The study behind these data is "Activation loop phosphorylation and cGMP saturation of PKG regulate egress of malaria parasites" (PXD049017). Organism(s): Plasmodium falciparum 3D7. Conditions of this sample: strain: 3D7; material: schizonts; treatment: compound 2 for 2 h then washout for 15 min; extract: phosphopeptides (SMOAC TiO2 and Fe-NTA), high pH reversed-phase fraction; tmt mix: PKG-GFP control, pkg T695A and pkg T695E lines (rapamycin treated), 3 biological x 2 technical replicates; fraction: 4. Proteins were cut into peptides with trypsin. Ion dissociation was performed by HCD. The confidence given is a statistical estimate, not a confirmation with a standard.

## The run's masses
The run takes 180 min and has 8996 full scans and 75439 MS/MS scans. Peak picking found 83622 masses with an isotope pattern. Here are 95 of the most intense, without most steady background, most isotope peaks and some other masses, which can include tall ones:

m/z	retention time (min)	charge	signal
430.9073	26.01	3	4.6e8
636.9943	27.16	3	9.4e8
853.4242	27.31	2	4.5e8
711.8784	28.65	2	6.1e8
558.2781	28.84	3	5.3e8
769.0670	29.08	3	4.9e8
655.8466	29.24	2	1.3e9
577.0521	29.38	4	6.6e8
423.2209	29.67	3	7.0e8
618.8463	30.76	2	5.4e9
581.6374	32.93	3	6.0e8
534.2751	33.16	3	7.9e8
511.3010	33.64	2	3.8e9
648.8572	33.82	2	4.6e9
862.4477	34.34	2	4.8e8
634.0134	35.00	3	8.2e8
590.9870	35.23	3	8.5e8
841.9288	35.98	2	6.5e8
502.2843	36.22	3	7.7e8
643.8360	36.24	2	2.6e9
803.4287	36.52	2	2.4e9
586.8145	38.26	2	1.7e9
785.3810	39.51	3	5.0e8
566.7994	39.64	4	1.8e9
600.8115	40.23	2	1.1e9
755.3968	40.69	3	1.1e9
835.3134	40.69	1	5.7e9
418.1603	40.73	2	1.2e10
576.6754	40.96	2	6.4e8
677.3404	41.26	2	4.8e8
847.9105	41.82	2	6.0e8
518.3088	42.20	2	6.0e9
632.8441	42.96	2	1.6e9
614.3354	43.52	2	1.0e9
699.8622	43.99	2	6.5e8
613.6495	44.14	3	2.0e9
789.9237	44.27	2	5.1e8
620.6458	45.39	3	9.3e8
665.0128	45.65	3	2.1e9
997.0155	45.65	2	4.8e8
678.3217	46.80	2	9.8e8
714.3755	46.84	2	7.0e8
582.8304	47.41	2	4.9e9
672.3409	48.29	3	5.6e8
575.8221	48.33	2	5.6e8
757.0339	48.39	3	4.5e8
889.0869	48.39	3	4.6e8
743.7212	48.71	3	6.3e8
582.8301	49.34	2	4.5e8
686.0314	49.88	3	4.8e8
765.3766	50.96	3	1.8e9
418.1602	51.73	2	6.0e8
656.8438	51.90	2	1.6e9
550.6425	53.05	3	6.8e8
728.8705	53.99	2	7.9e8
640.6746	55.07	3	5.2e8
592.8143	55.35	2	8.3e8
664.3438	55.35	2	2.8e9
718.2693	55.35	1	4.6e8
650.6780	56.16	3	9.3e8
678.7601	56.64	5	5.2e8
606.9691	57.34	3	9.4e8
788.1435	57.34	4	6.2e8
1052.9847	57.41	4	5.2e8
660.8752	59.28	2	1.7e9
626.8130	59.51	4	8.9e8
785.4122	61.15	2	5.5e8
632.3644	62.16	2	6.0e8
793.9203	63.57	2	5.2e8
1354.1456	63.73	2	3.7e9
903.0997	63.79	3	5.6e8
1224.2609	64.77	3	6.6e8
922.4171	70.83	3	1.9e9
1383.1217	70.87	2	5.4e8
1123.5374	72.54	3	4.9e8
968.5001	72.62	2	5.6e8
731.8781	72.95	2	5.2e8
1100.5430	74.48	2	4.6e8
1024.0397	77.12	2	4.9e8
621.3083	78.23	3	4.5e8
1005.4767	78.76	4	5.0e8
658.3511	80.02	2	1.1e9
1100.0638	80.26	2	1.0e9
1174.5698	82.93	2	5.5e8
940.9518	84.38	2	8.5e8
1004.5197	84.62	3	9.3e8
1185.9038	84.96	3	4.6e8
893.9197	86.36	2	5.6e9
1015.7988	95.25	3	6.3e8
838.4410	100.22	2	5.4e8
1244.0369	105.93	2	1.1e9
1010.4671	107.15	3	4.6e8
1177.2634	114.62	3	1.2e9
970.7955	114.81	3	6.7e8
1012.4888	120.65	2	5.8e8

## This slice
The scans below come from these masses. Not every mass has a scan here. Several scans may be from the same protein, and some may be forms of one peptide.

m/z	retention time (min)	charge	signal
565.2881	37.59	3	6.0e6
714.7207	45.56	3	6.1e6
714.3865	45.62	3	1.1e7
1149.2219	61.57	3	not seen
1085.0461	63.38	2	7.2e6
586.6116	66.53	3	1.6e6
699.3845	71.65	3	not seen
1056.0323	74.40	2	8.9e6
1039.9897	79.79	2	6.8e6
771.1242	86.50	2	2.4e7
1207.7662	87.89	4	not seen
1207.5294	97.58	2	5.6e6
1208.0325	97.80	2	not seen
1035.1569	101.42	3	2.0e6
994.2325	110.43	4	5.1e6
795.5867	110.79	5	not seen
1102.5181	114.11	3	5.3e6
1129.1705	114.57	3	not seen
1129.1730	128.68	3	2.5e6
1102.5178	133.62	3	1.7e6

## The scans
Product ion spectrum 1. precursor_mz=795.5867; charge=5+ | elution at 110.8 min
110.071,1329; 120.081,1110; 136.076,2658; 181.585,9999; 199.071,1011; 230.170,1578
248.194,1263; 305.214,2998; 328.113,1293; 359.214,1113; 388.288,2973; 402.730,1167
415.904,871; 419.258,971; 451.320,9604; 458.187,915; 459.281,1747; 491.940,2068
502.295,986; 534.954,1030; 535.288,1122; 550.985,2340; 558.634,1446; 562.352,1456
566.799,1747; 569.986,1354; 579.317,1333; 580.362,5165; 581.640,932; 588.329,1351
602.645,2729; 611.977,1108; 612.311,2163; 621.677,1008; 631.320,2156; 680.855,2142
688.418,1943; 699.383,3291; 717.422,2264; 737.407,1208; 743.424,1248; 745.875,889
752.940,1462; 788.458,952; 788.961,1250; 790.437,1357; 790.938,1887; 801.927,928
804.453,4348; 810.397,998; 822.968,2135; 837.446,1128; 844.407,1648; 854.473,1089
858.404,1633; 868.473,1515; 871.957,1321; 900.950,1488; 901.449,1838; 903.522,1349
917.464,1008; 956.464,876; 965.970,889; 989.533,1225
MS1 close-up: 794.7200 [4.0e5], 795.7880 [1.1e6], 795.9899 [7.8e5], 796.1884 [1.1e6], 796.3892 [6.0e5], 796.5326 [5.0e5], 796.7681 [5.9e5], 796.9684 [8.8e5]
Annotation:
451.320	y1 +K(tmtpro)
580.362	y2 +E
717.422	y3 +H
359.214	y3²⁺
804.453	y4 +S
402.730	y4²⁺
903.522	y5 +V
566.799	y7²⁺ +ND
631.320	y8²⁺ +E
680.855	y9²⁺ +V
415.904	b5³⁺
737.407	b7²⁺ +LD
491.940	b7³⁺
801.927	b8²⁺ +E
534.954	b8³⁺
837.446	b9²⁺ +A
558.634	b9³⁺
917.464	b10²⁺ +C(cam)
611.977	b10³⁺
562.352	y2-H2O
844.407	y12-H3PO4²⁺
900.950	y13-H3PO4²⁺
579.317	b4-NH3²⁺
688.418	b7-H3PO4²⁺
752.940	b8-H3PO4²⁺
788.458	b9-H3PO4²⁺
868.473	b10-H3PO4²⁺
989.533	b12-H3PO4²⁺
458.187	int VEND
110.071	immonium H
305.214	intact tag
535.288	b8³⁺ M+1
612.311	b10³⁺ M+1
788.961	b9-H3PO4²⁺ M+1
901.449	y13-H3PO4²⁺ M+1
Best candidate: (tmtpro)-RK(tmtpro)S(ph)NALDEAC(cam)LELS(ph)EEVENDVSHEK(tmtpro)
Est. probability: 99%

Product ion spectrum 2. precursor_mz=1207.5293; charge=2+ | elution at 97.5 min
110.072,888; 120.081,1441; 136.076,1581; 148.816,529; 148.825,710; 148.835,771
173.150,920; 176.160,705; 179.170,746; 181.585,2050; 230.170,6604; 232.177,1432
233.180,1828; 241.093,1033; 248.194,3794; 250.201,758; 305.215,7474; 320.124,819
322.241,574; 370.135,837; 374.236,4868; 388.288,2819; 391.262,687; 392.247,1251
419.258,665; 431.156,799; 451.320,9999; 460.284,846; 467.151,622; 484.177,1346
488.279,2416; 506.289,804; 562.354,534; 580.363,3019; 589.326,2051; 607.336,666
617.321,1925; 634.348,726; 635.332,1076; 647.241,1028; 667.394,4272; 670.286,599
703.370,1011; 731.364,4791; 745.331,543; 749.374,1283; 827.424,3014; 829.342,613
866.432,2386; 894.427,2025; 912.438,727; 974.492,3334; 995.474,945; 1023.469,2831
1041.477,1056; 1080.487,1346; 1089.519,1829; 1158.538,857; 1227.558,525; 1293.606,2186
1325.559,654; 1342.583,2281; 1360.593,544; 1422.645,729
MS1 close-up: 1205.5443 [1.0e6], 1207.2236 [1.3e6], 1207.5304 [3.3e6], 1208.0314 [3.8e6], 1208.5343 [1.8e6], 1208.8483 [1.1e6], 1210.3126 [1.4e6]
Annotation:
451.320	y1 +K(tmtpro)
580.363	y2 +E
667.394	y3 +S
827.424	y4 +C(cam)
974.492	y5 +F
1089.519	y6 +D
1293.606	y8 +GF
1422.645	y9 +E
829.342	b4
562.354	y2-H2O
488.279	b2-H3PO4
617.321	b3-H3PO4
731.364	b4-H3PO4
894.427	b5-H3PO4
1023.469	b6-H3PO4
1080.487	b7-H3PO4
1227.558	b8-H3PO4
1342.583	b9-H3PO4
1158.538	p-H3PO4²⁺
320.124	int GFD
120.081	immonium F
136.076	immonium Y
305.215	intact tag
Best candidate: (tmtpro)-S(ph)NENYEGFDFC(cam)SEK(tmtpro)
Est. probability: 99%

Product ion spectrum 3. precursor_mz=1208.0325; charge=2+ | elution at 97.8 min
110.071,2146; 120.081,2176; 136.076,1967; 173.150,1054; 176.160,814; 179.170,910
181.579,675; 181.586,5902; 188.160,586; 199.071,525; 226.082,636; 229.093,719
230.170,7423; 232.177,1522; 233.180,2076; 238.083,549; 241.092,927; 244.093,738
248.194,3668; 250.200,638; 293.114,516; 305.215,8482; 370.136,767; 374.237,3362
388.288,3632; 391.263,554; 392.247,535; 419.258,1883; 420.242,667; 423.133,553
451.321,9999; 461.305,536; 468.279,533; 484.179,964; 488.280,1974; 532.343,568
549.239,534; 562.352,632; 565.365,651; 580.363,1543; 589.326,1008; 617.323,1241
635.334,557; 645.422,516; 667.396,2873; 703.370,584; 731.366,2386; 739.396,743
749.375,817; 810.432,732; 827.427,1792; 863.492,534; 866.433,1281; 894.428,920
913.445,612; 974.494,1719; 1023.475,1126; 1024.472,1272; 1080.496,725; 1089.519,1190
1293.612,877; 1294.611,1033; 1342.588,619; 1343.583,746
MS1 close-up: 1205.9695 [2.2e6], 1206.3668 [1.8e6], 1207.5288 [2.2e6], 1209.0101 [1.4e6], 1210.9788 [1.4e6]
Annotation:
451.321	y1 +K(tmtpro)
580.363	y2 +E
667.396	y3 +S
827.427	y4 +C(cam)
974.494	y5 +F
1089.519	y6 +D
1293.612	y8 +GF
562.352	y2-H2O
488.280	b2-H3PO4
617.323	b3-H3PO4
731.366	b4-H3PO4
894.428	b5-H3PO4
1023.475	b6-H3PO4
1080.496	b7-H3PO4
1342.588	b9-H3PO4
423.133	int DFC(cam)
120.081	immonium F
136.076	immonium Y
305.215	intact tag
1024.472	b6-H3PO4 M+1
1294.611	y8 M+1
1343.583	b9-H3PO4 M+1
Best candidate: (tmtpro)-S(ph)NENYEGFDFC(cam)SEK(tmtpro) as its M+1 isotope
Est. probability: 99%

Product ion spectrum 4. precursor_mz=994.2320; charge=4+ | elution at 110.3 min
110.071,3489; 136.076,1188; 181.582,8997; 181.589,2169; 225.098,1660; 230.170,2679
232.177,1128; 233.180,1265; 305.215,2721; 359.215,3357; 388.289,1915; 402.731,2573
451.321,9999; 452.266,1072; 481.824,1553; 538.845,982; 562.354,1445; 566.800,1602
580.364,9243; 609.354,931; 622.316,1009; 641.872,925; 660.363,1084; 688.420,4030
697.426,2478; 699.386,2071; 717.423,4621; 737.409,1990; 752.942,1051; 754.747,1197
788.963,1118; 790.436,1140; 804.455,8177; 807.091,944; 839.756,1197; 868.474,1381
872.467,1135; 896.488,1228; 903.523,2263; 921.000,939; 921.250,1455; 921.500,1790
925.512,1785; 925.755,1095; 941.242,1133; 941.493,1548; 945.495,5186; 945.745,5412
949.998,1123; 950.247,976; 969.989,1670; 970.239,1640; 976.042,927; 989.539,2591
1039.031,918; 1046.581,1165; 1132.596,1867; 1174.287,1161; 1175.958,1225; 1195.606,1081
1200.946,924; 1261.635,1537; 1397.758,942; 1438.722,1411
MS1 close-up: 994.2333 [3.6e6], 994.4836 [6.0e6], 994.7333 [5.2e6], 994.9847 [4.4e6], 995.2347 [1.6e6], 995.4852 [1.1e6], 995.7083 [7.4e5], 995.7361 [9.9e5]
The same neutral mass as scan 1, at another charge and at about the same time. Recurring here: scan 1's y1, y2, y3, y3²⁺, y4, y4²⁺, y5 and y7²⁺.
Annotation:
451.321	y1 +K(tmtpro)
580.364	y2 +E
717.423	y3 +H
359.215	y3²⁺
804.455	y4 +S
402.731	y4²⁺
903.523	y5 +V
452.266	y5²⁺
1132.596	y7 +ND
566.800	y7²⁺
1261.635	y8 +E
737.409	b7²⁺
562.354	y2-H2O
622.316	y8-H2O²⁺
481.824	b3-H3PO4²⁺
538.845	b4-H3PO4²⁺
688.420	b7-H3PO4²⁺
752.942	b8-H3PO4²⁺
868.474	b10-H3PO4²⁺
989.539	b12-H3PO4²⁺
225.098	int SH
110.071	immonium H
305.215	intact tag
Best candidate: (tmtpro)-RK(tmtpro)S(ph)NALDEAC(cam)LELS(ph)EEVENDVSHEK(tmtpro)
Est. probability: 99%

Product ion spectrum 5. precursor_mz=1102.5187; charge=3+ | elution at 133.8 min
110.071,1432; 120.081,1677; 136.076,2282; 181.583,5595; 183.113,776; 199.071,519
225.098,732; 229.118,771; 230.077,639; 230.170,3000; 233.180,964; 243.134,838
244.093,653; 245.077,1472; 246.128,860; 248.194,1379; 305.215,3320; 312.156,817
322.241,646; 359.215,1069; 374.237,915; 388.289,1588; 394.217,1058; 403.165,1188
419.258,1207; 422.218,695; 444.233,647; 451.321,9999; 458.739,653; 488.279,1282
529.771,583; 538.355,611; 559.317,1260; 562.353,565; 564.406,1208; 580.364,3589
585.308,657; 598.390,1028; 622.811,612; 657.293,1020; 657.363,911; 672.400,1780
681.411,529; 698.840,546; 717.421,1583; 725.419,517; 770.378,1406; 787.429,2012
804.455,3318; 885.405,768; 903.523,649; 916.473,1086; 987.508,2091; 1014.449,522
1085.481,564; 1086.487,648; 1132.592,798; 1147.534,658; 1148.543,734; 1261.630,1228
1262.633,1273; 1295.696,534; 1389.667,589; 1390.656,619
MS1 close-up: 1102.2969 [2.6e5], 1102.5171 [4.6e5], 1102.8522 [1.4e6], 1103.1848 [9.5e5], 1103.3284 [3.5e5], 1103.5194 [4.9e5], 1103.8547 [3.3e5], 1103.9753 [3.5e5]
Compared with scan 1, the neutral mass is about 668.36 Da lighter. The peaks in common include that scan's y1, y2, y3, y3²⁺, y4 and y5.
Annotation:
451.321	y1 +K(tmtpro)
580.364	y2 +E
717.421	y3 +H
359.215	y3²⁺
804.455	y4 +S
903.523	y5 +V
1132.592	y7 +ND
1261.630	y8 +E
657.293	b3 +(tmtpro)-S(ph)NA
770.378	b4 +L
885.405	b5 +D
1014.449	b6 +E
1085.481	b7 +A
562.353	y2-H2O
394.217	y4-NH3²⁺
622.811	y8-NH3²⁺
488.279	b2-H3PO4
559.317	b3-H3PO4
672.400	b4-H3PO4
787.429	b5-H3PO4
916.473	b6-H3PO4
987.508	b7-H3PO4
1147.534	b8-H3PO4
1389.667	b10-H3PO4
225.098	int SH
229.118	int LD
230.077	int ND
243.134	int LE
244.093	int EN
245.077	int DE
403.165	int C(cam)LE
110.071	immonium H
305.215	intact tag
1086.487	b7 M+1
1148.543	b8-H3PO4 M+1
1262.633	y8 M+1
Best candidate: (tmtpro)-S(ph)NALDEAC(cam)LELSEEVENDVSHEK(tmtpro)
Est. probability: 99%

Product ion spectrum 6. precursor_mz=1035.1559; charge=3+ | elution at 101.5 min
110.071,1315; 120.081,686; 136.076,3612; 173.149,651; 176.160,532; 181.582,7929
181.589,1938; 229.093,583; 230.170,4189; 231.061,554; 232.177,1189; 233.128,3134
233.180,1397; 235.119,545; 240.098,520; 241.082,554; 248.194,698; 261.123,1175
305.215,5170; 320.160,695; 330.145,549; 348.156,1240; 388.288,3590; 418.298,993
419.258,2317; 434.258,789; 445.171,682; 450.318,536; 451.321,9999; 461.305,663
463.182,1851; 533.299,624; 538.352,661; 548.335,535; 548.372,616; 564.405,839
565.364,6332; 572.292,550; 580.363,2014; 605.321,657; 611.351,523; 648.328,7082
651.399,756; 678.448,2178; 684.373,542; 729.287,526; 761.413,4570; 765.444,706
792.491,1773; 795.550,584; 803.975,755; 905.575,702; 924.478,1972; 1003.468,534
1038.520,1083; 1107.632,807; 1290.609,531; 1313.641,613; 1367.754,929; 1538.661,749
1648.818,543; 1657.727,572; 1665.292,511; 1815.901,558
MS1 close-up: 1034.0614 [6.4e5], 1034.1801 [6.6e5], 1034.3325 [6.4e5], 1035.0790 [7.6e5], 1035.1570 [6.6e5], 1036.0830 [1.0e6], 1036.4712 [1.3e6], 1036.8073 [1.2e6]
Annotation:
451.321	y1 +K(tmtpro)
565.364	y2 +N
678.448	y3 +I
792.491	y4 +N
905.575	y5 +L
1107.632	y7 +SD
1367.754	y9 +PY
684.373	y9²⁺
419.258	b1 +(tmtpro)-N
533.299	b2 +N
648.328	b3 +D
761.413	b4 +I
924.478	b5 +Y
1038.520	b6 +N
548.335	y2-NH3
1538.661	b11-H3PO4
229.093	int NN
231.061	int DD
233.128	int PY-CO
261.123	int PY
330.145	int PYS-H2O
348.156	int PYS
463.182	int PYSD
136.076	immonium Y
305.215	intact tag
Best candidate: (tmtpro)-NNDIYNNDDS(ph)SVPYSDLNINK(tmtpro) as its M+1 isotope
Est. probability: 60%
Next best: (tmtpro)-NNDIYNNDDSS(ph)VPYSDLNINK(tmtpro) as its M+1 isotope, probability 35%
The peaks do not settle the modification site.

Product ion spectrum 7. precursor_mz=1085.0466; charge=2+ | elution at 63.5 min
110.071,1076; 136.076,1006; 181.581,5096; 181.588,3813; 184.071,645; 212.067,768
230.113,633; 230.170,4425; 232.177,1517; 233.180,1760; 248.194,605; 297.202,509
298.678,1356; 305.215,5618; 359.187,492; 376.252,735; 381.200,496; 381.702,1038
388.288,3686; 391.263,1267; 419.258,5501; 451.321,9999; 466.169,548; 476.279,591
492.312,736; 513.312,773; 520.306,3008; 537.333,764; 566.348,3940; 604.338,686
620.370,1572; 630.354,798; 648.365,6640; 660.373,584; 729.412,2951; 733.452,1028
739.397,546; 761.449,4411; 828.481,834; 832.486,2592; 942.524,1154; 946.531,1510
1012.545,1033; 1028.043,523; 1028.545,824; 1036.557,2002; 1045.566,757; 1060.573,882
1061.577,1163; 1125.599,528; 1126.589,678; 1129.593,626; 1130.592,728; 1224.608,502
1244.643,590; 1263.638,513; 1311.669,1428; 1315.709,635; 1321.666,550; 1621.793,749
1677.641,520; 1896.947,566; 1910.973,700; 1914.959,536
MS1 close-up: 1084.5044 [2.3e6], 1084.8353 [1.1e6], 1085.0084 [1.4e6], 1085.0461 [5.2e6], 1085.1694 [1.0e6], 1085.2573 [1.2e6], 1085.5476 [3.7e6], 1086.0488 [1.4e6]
Annotation:
451.321	y1 +K(tmtpro)
566.348	y2 +D
729.412	y3 +Y
828.481	y4 +V
942.524	y5 +N
419.258	b1 +(tmtpro)-N
520.306	b2 +T
648.365	b3 +Q
761.449	b4 +L
832.486	b5 +A
946.531	b6 +N
1060.573	b7 +N
630.354	b3-H2O
1129.593	b8-H3PO4
391.263	a1
492.312	a2
620.370	a3
733.452	a4
230.113	int TQ
136.076	immonium Y
305.215	intact tag
1061.577	b7 M+1
1130.592	b8-H3PO4 M+1
Best candidate: (tmtpro)-NTQLANNS(ph)NVYDK(tmtpro)
Est. probability: 99%

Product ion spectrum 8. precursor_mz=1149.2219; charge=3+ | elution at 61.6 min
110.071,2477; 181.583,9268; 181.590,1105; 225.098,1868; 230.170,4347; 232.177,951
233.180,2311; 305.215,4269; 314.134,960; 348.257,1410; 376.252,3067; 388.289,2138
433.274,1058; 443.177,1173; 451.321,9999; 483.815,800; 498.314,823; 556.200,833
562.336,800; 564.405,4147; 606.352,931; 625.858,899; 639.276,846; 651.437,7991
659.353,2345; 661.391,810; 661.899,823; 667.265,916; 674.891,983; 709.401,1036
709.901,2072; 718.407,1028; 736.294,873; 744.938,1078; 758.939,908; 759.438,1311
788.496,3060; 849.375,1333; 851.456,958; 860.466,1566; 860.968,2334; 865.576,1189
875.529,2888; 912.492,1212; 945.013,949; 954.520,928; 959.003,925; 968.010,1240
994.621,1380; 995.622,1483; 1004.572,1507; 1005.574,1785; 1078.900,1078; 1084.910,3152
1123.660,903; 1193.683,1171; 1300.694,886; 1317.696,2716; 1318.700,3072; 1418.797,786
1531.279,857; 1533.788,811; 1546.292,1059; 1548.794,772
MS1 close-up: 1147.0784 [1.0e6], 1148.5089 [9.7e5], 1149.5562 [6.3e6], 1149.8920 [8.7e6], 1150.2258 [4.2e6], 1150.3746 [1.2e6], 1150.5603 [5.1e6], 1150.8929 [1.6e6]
Annotation: no ion series assigned
Best candidate: unassigned

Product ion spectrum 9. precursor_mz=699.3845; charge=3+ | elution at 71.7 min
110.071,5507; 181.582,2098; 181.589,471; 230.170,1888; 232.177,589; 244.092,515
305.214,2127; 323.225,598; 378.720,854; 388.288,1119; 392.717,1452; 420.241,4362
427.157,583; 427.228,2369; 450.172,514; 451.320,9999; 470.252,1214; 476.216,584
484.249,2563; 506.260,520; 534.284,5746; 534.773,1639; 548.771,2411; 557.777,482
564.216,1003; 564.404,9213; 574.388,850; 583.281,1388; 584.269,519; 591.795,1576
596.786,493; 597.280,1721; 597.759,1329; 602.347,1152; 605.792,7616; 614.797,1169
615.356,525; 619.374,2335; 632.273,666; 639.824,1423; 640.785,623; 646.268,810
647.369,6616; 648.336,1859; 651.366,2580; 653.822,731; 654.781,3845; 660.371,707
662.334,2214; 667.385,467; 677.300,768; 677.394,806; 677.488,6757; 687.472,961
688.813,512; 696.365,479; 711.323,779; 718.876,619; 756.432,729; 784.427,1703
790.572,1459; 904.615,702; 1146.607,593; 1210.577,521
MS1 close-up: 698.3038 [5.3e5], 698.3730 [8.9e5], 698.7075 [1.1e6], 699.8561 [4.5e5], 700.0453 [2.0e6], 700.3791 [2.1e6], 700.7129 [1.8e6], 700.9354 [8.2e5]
Annotation:
451.320	y1 +K(tmtpro)
420.241	b1 +(tmtpro)-D
534.284	b2 +N
784.427	b4 +HI
392.717	b4²⁺
476.216	b5²⁺ +S(ph)
427.228	b5-H3PO4²⁺
756.432	a4
110.071	immonium H
305.214	intact tag
Best candidate: (tmtpro)-DNHIS(ph)FDK(tmtpro)K(tmtpro)
Est. probability: 45%
Next best: (tmtpro)-DNIHS(ph)FDK(tmtpro)K(tmtpro), probability 5%
These differ by one swap of neighbours.

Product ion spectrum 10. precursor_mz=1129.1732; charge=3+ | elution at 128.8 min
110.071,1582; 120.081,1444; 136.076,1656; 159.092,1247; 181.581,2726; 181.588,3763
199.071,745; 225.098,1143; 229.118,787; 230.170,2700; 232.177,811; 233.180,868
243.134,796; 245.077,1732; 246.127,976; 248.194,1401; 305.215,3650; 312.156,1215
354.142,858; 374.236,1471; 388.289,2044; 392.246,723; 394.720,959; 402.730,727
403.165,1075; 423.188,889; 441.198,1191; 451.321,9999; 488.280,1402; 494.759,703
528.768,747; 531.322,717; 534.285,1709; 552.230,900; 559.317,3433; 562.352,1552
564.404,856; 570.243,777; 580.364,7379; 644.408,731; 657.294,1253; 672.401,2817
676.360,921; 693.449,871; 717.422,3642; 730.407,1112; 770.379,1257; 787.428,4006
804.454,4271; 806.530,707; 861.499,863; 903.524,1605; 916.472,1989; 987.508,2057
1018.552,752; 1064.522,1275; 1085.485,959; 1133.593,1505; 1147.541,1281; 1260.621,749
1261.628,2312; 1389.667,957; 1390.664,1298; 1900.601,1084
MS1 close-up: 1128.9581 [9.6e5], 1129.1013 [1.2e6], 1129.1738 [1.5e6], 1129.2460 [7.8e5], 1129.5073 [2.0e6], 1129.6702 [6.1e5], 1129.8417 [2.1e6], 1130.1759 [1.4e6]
Against scan 5, the neutral mass is about 79.96 Da heavier. Recurring here: scan 5's b4, b7, y1, y2, y3, y4, y5 and y8.
Annotation:
451.321	y1 +K(tmtpro)
580.364	y2 +E
717.422	y3 +H
804.454	y4 +S
402.730	y4²⁺
903.524	y5 +V
1018.552	y6 +D
1261.628	y8 +EN
657.294	b3 +(tmtpro)-S(ph)NA
770.379	b4 +L
1085.485	b7 +DEA
562.352	y2-H2O
488.280	b2-H3PO4
559.317	b3-H3PO4
672.401	b4-H3PO4
787.428	b5-H3PO4
916.472	b6-H3PO4
987.508	b7-H3PO4
1147.541	b8-H3PO4
1260.621	b9-H3PO4
1389.667	b10-H3PO4
225.098	int SH
229.118	int LD
243.134	int LE
245.077	int DE
354.142	int SHE
403.165	int C(cam)LE
110.071	immonium H
305.215	intact tag
1390.664	b10-H3PO4 M+1
Best candidate: (tmtpro)-S(ph)NALDEAC(cam)LELS(ph)EEVENDVSHEK(tmtpro)
Est. probability: 99%

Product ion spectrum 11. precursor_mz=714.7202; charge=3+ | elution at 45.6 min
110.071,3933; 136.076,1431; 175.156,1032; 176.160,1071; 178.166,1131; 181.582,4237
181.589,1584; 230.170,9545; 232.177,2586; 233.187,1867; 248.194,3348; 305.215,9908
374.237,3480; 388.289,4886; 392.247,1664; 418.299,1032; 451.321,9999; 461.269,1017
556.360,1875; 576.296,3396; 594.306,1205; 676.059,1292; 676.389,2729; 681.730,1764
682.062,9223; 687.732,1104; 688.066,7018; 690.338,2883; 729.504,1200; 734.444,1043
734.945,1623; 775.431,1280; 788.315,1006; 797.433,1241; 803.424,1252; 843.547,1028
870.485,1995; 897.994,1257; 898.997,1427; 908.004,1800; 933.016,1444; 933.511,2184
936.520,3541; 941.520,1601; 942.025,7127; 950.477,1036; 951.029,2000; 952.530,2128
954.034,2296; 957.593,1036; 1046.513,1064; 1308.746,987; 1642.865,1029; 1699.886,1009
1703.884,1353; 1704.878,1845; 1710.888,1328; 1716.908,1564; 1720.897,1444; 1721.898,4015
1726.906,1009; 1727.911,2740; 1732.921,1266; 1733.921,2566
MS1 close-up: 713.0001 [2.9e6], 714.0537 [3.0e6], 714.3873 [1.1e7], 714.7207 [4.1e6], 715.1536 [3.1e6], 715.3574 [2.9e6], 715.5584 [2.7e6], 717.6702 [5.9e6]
Annotation:
451.321	y1 +K(tmtpro)
556.360	y4²⁺ +NNK(tmtpro)
734.444	y7²⁺ +NLE
392.247	b1 +(tmtpro)-S
788.315	b4 +S(ph)DN
461.269	b2-H3PO4
576.296	b3-H3PO4
690.338	b4-H3PO4
803.424	b5-H3PO4
1046.513	b7-H3PO4
681.730	p-H3PO4³⁺
305.215	intact tag
682.062	p-H3PO4³⁺ M+1
734.945	y7²⁺ M+1
Best candidate: (tmtpro)-SS(ph)DNLENNK(tmtpro)K(tmtpro) as its M+1 isotope
Est. probability: 90%
Next best: (tmtpro)-S(ph)SDNLENNK(tmtpro)K(tmtpro) as its M+1 isotope, probability 10%
The peaks do not settle the modification site.

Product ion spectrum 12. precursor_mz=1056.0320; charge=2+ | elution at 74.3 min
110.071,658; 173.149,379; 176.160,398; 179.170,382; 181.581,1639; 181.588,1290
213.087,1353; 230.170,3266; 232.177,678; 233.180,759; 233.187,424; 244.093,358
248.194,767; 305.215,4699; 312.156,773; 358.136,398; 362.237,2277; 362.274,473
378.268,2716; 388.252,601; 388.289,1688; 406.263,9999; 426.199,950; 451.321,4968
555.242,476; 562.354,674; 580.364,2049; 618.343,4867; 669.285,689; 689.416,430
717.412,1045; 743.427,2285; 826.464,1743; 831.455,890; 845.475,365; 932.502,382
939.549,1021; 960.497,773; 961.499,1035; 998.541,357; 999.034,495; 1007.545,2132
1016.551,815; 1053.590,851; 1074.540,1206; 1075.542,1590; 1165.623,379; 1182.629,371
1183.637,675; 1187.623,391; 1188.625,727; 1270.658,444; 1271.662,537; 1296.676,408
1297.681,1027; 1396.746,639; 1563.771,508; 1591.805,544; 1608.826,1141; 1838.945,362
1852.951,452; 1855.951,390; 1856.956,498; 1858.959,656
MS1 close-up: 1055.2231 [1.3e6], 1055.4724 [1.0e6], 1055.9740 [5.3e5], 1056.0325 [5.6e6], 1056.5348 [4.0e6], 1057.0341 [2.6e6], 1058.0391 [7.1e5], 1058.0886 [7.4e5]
Annotation:
451.321	y1 +K(tmtpro)
580.364	y2 +E
743.427	y3 +Y
406.263	b1 +(tmtpro)-T
618.343	b3 +PD
717.412	b4 +V
831.455	b5 +N
960.497	b6 +E
1074.540	b7 +N
1187.623	b8 +I
562.354	y2-H2O
826.464	y4-H3PO4
939.549	y5-H3PO4
1053.590	y6-H3PO4
1182.629	y7-H3PO4
1296.676	y8-H3PO4
1270.658	b9-H3PO4
378.268	a1
689.416	a4
932.502	a6
213.087	int PD
244.093	int NE
312.156	int PDV
358.136	int NEN
426.199	int PDVN
555.242	int PDVNE
669.285	int PDVNEN
305.215	intact tag
1075.542	b7 M+1
1271.662	b9-H3PO4 M+1
Best candidate: (tmtpro)-TPDVNENIT(ph)YEK(tmtpro)
Est. probability: 99%

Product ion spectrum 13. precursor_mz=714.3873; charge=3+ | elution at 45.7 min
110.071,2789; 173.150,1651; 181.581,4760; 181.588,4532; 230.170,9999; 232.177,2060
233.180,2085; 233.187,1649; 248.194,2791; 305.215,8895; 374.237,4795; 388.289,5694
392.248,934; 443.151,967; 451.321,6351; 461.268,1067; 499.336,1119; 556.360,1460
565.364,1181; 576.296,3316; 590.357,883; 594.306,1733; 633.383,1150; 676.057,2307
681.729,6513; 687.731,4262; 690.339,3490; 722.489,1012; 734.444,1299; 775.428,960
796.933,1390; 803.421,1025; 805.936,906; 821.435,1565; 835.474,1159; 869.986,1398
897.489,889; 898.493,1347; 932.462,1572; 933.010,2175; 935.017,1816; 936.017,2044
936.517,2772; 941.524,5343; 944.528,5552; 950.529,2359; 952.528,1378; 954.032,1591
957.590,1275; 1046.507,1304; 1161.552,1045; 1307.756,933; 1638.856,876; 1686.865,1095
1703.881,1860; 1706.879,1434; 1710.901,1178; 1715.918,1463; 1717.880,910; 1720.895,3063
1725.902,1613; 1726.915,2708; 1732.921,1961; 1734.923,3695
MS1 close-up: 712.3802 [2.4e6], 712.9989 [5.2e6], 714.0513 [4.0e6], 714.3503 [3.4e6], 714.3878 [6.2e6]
Annotation:
451.321	y1 +K(tmtpro)
499.336	y3²⁺ +NK(tmtpro)
556.360	y4²⁺ +N
734.444	y7²⁺ +NLE
835.474	y9²⁺ +SD
461.268	b2-H3PO4
576.296	b3-H3PO4
690.339	b4-H3PO4
803.421	b5-H3PO4
932.462	b6-H3PO4
1046.507	b7-H3PO4
796.933	b9-H3PO4²⁺
681.729	p-H3PO4³⁺
305.215	intact tag
Best candidate: (tmtpro)-S(ph)SDNLENNK(tmtpro)K(tmtpro)
Est. probability: 60%
Next best: (tmtpro)-SS(ph)DNLENNK(tmtpro)K(tmtpro), probability 35%
The peaks do not settle the modification site.

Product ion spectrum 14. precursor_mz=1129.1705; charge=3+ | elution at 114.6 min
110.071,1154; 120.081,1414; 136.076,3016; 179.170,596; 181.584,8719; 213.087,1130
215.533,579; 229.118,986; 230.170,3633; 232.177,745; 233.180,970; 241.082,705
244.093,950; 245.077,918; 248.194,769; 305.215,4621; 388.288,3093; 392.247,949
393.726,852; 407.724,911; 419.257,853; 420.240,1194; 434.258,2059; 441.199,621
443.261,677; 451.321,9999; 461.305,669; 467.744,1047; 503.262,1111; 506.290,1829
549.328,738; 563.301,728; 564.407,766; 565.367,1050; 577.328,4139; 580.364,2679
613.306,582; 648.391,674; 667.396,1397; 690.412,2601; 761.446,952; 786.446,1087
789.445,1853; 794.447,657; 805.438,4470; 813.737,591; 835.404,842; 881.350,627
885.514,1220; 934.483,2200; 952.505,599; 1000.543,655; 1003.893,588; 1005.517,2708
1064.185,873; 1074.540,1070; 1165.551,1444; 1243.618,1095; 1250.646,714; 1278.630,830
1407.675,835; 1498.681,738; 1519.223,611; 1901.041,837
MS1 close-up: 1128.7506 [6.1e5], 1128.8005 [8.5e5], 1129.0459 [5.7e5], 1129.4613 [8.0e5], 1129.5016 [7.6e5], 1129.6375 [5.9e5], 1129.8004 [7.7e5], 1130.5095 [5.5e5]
Annotation:
451.321	y1 +K(tmtpro)
580.364	y2 +E
392.247	b1 +(tmtpro)-S
506.290	b2 +N
577.328	b3 +A
690.412	b4 +L
805.438	b5 +D
934.483	b6 +E
1005.517	b7 +A
1165.551	b8 +C(cam)
1278.630	b9 +L
1407.675	b10 +E
786.446	y4-H3PO4
393.726	y4-H3PO4²⁺
885.514	y5-H3PO4
443.261	y5-H3PO4²⁺
1000.543	y6-H3PO4
1243.618	y8-H3PO4
549.328	a3
1250.646	a9
229.118	int LD
244.093	int EN
245.077	int DE
110.071	immonium H
305.215	intact tag
Best candidate: (tmtpro)-SNALDEAC(cam)LELS(ph)EEVENDVS(ph)HEK(tmtpro)
Est. probability: 99%

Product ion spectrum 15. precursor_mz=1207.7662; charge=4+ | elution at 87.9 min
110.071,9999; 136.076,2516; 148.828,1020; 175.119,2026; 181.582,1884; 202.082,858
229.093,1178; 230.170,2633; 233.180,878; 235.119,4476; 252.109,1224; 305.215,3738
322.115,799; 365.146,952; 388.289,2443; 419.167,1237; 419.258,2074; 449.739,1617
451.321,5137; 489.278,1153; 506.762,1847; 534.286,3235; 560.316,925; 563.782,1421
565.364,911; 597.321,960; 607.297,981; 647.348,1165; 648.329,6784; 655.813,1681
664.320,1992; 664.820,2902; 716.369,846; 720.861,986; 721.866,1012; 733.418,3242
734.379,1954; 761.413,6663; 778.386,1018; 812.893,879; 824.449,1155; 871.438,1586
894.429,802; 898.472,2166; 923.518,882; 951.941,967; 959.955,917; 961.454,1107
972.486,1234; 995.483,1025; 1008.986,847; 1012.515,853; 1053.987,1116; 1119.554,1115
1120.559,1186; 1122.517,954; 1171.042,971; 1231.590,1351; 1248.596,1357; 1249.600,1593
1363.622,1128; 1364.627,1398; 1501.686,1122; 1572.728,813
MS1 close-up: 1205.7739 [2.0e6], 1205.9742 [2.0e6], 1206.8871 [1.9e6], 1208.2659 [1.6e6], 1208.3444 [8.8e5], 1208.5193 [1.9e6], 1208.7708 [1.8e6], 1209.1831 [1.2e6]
Annotation:
175.119	y1 +R
489.278	y4 +SIN
560.316	y5 +A
647.348	y6 +S
734.379	y7 +S
871.438	y8 +H
972.486	y9 +T
1119.554	y10 +F
1248.596	y11 +E
1363.622	y12 +D
419.258	b1 +(tmtpro)-N
534.286	b2 +D
648.329	b3 +N
761.413	b4 +I
898.472	b5 +H
449.739	b5²⁺
1012.515	b6 +N
506.762	b6²⁺
563.782	b7²⁺ +N
607.297	b8²⁺ +S
664.320	b9²⁺ +N
720.861	b10²⁺ +I
959.955	b14²⁺
716.369	y7-H2O
995.483	b6-NH3
655.813	b9-NH3²⁺
812.893	b12-NH3²⁺
1249.600	b19-H3PO4²⁺
733.418	a4
202.082	int NS
229.093	int NN
235.119	int PH
252.109	int HN
365.146	int NSY
110.071	immonium H
136.076	immonium Y
305.215	intact tag
664.820	b9²⁺ M+1
1120.559	y10 M+1
1364.627	y12 M+1
Best candidate: (tmtpro)-NDNIHNNSNINSYNIYPHS(ph)DIS(ph)S(ph)VAHDEFTHSSASINR
Est. probability: 50%
Next best: (tmtpro)-NDNIHNNSNINSYNIY(ph)PHS(ph)DISS(ph)VAHDEFTHSSASINR, probability 15%; (tmtpro)-NDNIHNNSNINSYNIY(ph)PHSDIS(ph)S(ph)VAHDEFTHSSASINR, probability 10%; (tmtpro)-NDNIHNNSNINSYNIY(ph)PHS(ph)DIS(ph)SVAHDEFTHSSASINR, probability 10%
The peaks do not settle the modification site.

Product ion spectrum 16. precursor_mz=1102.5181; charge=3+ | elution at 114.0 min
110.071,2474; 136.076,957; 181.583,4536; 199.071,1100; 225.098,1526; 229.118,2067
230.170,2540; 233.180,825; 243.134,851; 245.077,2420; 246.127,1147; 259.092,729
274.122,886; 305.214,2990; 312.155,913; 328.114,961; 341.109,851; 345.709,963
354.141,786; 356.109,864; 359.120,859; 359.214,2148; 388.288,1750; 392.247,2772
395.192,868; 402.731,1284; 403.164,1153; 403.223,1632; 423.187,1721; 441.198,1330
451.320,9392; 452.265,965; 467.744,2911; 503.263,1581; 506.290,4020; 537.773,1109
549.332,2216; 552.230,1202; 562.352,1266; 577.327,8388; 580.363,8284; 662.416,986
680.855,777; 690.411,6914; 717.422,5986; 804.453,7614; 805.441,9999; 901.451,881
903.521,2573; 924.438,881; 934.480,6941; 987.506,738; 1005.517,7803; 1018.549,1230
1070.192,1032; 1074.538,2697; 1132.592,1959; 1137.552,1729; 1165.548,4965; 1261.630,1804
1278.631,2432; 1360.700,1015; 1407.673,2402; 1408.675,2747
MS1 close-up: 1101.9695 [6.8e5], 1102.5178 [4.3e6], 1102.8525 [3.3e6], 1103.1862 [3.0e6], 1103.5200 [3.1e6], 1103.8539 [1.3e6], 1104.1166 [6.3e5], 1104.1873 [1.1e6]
Same precursor as scan 5, but 20 min earlier. A modification may sit on another residue here, which would move the fragments between the two sites. The peaks in common include scan 5's y1, y2, y3, y3²⁺, y4, y5, y7 and y8.
Annotation:
451.320	y1 +K(tmtpro)
580.363	y2 +E
717.422	y3 +H
359.214	y3²⁺
804.453	y4 +S
402.731	y4²⁺
903.521	y5 +V
452.265	y5²⁺
1018.549	y6 +D
1132.592	y7 +N
1261.630	y8 +E
1360.700	y9 +V
680.855	y9²⁺
392.247	b1 +(tmtpro)-S
506.290	b2 +N
577.327	b3 +A
690.411	b4 +L
805.441	b5 +D
934.480	b6 +E
1005.517	b7 +A
1165.548	b8 +C(cam)
1278.631	b9 +L
1407.673	b10 +E
562.352	y2-H2O
1137.552	y17-H3PO4²⁺
1408.675	y22-H3PO4²⁺
987.506	b7-H2O
549.332	a3
662.416	a4
225.098	int SH
229.118	int LD
243.134	int LE
245.077	int DE
246.127	int C(cam)L-CO
259.092	int EE
274.122	int C(cam)L
341.109	int END-H2O
354.141	int SHE
359.120	int END
403.164	int C(cam)LE
110.071	immonium H
305.214	intact tag
Best candidate: (tmtpro)-SNALDEAC(cam)LELS(ph)EEVENDVSHEK(tmtpro)
Est. probability: 99%

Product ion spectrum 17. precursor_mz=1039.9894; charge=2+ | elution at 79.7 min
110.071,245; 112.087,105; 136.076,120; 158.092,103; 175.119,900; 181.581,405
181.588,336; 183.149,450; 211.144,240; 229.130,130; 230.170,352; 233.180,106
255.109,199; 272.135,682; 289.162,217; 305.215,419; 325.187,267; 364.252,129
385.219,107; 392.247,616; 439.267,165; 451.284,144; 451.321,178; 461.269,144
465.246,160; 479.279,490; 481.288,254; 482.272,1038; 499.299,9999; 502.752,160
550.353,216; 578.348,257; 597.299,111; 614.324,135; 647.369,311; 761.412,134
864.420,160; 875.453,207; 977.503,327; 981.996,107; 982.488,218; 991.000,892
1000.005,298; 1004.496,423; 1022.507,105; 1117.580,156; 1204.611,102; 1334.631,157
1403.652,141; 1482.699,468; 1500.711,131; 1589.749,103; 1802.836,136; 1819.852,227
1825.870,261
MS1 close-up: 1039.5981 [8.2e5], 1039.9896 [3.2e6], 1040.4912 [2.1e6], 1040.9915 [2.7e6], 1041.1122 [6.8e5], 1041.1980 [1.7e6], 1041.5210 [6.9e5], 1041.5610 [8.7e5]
Annotation:
175.119	y1 +R
289.162	y2 +N
499.299	y4 +PI
614.324	y5 +D
864.420	y7 +SY
977.503	y8 +L
1334.631	y11 +NNE
392.247	b1 +(tmtpro)-S
479.279	b2 +S
578.348	b3 +V
158.092	y1-NH3
272.135	y2-NH3
385.219	y3-NH3
481.288	y4-H2O
482.272	y4-NH3
597.299	y5-NH3
1403.652	y12-H3PO4
1589.749	y14-H3PO4
461.269	b2-H2O
647.369	b4-H3PO4
761.412	b5-H3PO4
875.453	b6-H3PO4
1004.496	b7-H3PO4
1117.580	b8-H3PO4
1204.611	b9-H3PO4
1482.699	b11-H3PO4
364.252	a1
451.284	a2
550.353	a3
991.000	p-H3PO4²⁺
183.149	int PI-CO
211.144	int PI
325.187	int PIN
112.087	immonium R-NH3
136.076	immonium Y
305.215	intact tag
Best candidate: (tmtpro)-SSVS(ph)NNELSYDPINR
Est. probability: 99%

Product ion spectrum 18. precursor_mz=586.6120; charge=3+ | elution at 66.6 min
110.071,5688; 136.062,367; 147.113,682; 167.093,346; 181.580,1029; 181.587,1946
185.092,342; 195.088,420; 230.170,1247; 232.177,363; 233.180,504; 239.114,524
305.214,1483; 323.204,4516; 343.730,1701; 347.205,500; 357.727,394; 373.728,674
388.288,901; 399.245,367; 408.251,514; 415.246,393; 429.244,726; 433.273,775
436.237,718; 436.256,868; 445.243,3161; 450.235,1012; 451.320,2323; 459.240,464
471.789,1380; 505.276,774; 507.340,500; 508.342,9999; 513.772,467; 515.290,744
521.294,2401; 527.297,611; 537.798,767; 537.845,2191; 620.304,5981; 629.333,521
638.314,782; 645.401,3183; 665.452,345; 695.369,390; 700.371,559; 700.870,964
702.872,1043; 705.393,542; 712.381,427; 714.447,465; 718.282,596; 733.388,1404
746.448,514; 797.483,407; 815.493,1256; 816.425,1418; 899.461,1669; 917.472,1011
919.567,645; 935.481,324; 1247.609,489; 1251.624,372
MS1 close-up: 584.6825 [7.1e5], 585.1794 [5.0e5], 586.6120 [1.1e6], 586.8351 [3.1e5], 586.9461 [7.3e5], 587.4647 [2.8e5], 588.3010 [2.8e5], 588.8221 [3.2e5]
Annotation:
451.320	y1 +K(tmtpro)
508.342	y2 +G
645.401	y3 +H
323.204	y3²⁺
746.448	y4 +T
373.728	y4²⁺
436.256	b1 +(tmtpro)-M
718.282	b3 +S(ph)D
415.246	y5-H3PO4²⁺
471.789	y6-H3PO4²⁺
505.276	b2-H3PO4
620.304	b3-H3PO4
733.388	b4-H3PO4
167.093	int HG-CO
195.088	int HG
239.114	int TH
110.071	immonium H
305.214	intact tag
Best candidate: (tmtpro)-MS(ph)DLT(ph)THGK(tmtpro)
Est. probability: 99%

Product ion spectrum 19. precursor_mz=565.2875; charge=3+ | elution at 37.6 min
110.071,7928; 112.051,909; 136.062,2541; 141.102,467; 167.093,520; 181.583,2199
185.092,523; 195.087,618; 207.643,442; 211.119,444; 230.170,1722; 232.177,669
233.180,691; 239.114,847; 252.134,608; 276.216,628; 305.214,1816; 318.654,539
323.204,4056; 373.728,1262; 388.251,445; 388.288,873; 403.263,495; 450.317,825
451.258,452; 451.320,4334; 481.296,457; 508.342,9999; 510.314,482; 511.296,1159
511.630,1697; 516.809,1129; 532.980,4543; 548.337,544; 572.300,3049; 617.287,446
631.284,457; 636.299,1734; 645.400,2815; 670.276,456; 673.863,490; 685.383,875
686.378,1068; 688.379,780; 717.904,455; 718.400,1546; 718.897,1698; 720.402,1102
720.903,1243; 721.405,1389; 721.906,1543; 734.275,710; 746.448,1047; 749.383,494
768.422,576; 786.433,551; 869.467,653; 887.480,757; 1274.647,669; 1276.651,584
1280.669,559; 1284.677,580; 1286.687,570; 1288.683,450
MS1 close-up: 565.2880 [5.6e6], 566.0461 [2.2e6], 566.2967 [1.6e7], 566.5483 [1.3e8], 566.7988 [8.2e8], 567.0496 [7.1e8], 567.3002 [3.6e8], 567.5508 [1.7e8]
Against scan 18, the neutral mass is about 63.97 Da lighter. Recurring here: that scan's y1, y2, y3, y3²⁺, y4 and y4²⁺.
Annotation:
451.320	y1 +K(tmtpro)
508.342	y2 +G
645.400	y3 +H
323.204	y3²⁺
746.448	y4 +T
373.728	y4²⁺
734.275	b3 +(tmtpro)-M(ox)S(ph)D
636.299	b3-H3PO4
670.276	b3-CH4SO
749.383	b4-H3PO4
110.071	immonium H
305.214	intact tag
Best candidate: (tmtpro)-M(ox)S(ph)DLTTHGK(tmtpro)
Est. probability: 99%

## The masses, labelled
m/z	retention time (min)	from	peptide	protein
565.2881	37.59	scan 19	(tmtpro)-M(ox)S(ph)DLTTHGK(tmtpro)	Uncharacterized protein (Q8I3P2)
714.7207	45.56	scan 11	(tmtpro)-SS(ph)DNLENNK(tmtpro)K(tmtpro) as its M+1 isotope (site uncertain)	Uncharacterized protein (Q8I3P2)
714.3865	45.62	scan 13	(tmtpro)-S(ph)SDNLENNK(tmtpro)K(tmtpro) (site uncertain)	Uncharacterized protein (Q8I3P2)
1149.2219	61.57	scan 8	not assigned	-
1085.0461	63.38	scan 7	(tmtpro)-NTQLANNS(ph)NVYDK(tmtpro)	Uncharacterized protein (Q8I3P2)
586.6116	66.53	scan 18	(tmtpro)-MS(ph)DLT(ph)THGK(tmtpro)	Uncharacterized protein (Q8I3P2)
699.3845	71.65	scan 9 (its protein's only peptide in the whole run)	(tmtpro)-DNHIS(ph)FDK(tmtpro)K(tmtpro) (only a guess)	Cysteine repeat modular protein 3 (A0A5K1K8N7), if the peptide is right (rests on one peptide)
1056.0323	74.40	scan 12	(tmtpro)-TPDVNENIT(ph)YEK(tmtpro)	Uncharacterized protein (Q8I3P2)
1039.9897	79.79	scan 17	(tmtpro)-SSVS(ph)NNELSYDPINR	Uncharacterized protein (Q8I3P2)
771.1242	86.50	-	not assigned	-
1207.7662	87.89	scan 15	(tmtpro)-NDNIHNNSNINSYNIYPHS(ph)DIS(ph)S(ph)VAHDEFTHSSASINR (only a guess)	Uncharacterized protein (Q8I3P2), if the peptide is right
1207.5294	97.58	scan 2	(tmtpro)-S(ph)NENYEGFDFC(cam)SEK(tmtpro)	Chromatin assembly factor 1 protein WD40 domain, putative (Q8I238)
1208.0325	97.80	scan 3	(tmtpro)-S(ph)NENYEGFDFC(cam)SEK(tmtpro) as its M+1 isotope	Chromatin assembly factor 1 protein WD40 domain, putative (Q8I238)
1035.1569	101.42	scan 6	(tmtpro)-NNDIYNNDDS(ph)SVPYSDLNINK(tmtpro) as its M+1 isotope (site uncertain)	Uncharacterized protein (Q8I3P2)
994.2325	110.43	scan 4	(tmtpro)-RK(tmtpro)S(ph)NALDEAC(cam)LELS(ph)EEVENDVSHEK(tmtpro)	Chromatin assembly factor 1 protein WD40 domain, putative (Q8I238)
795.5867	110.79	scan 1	(tmtpro)-RK(tmtpro)S(ph)NALDEAC(cam)LELS(ph)EEVENDVSHEK(tmtpro)	Chromatin assembly factor 1 protein WD40 domain, putative (Q8I238)
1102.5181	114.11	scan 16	(tmtpro)-SNALDEAC(cam)LELS(ph)EEVENDVSHEK(tmtpro)	Chromatin assembly factor 1 protein WD40 domain, putative (Q8I238)
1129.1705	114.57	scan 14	(tmtpro)-SNALDEAC(cam)LELS(ph)EEVENDVS(ph)HEK(tmtpro)	Chromatin assembly factor 1 protein WD40 domain, putative (Q8I238)
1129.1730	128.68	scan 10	(tmtpro)-S(ph)NALDEAC(cam)LELS(ph)EEVENDVSHEK(tmtpro)	Chromatin assembly factor 1 protein WD40 domain, putative (Q8I238)
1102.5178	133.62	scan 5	(tmtpro)-S(ph)NALDEAC(cam)LELSEEVENDVSHEK(tmtpro)	Chromatin assembly factor 1 protein WD40 domain, putative (Q8I238)

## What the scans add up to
- Scans 1, 2, 3, 4, 5, 10, 14 and 16: 3 peptides of Chromatin assembly factor 1 protein WD40 domain, putative (PF3D7_0110700, Q8I238). These scans cover residues 10-34 and 127-140 of its 446 residues.
- Scans 6, 7, 11, 12, 13, 17, 18 and 19: 6 peptides of Uncharacterized protein (PF3D7_0522100, Q8I3P2). These scans cover residues 7-21, 35-43, 55-75, 166-178, 582-593 and 621-630 of its 763 residues. Scan 15 may belong here too.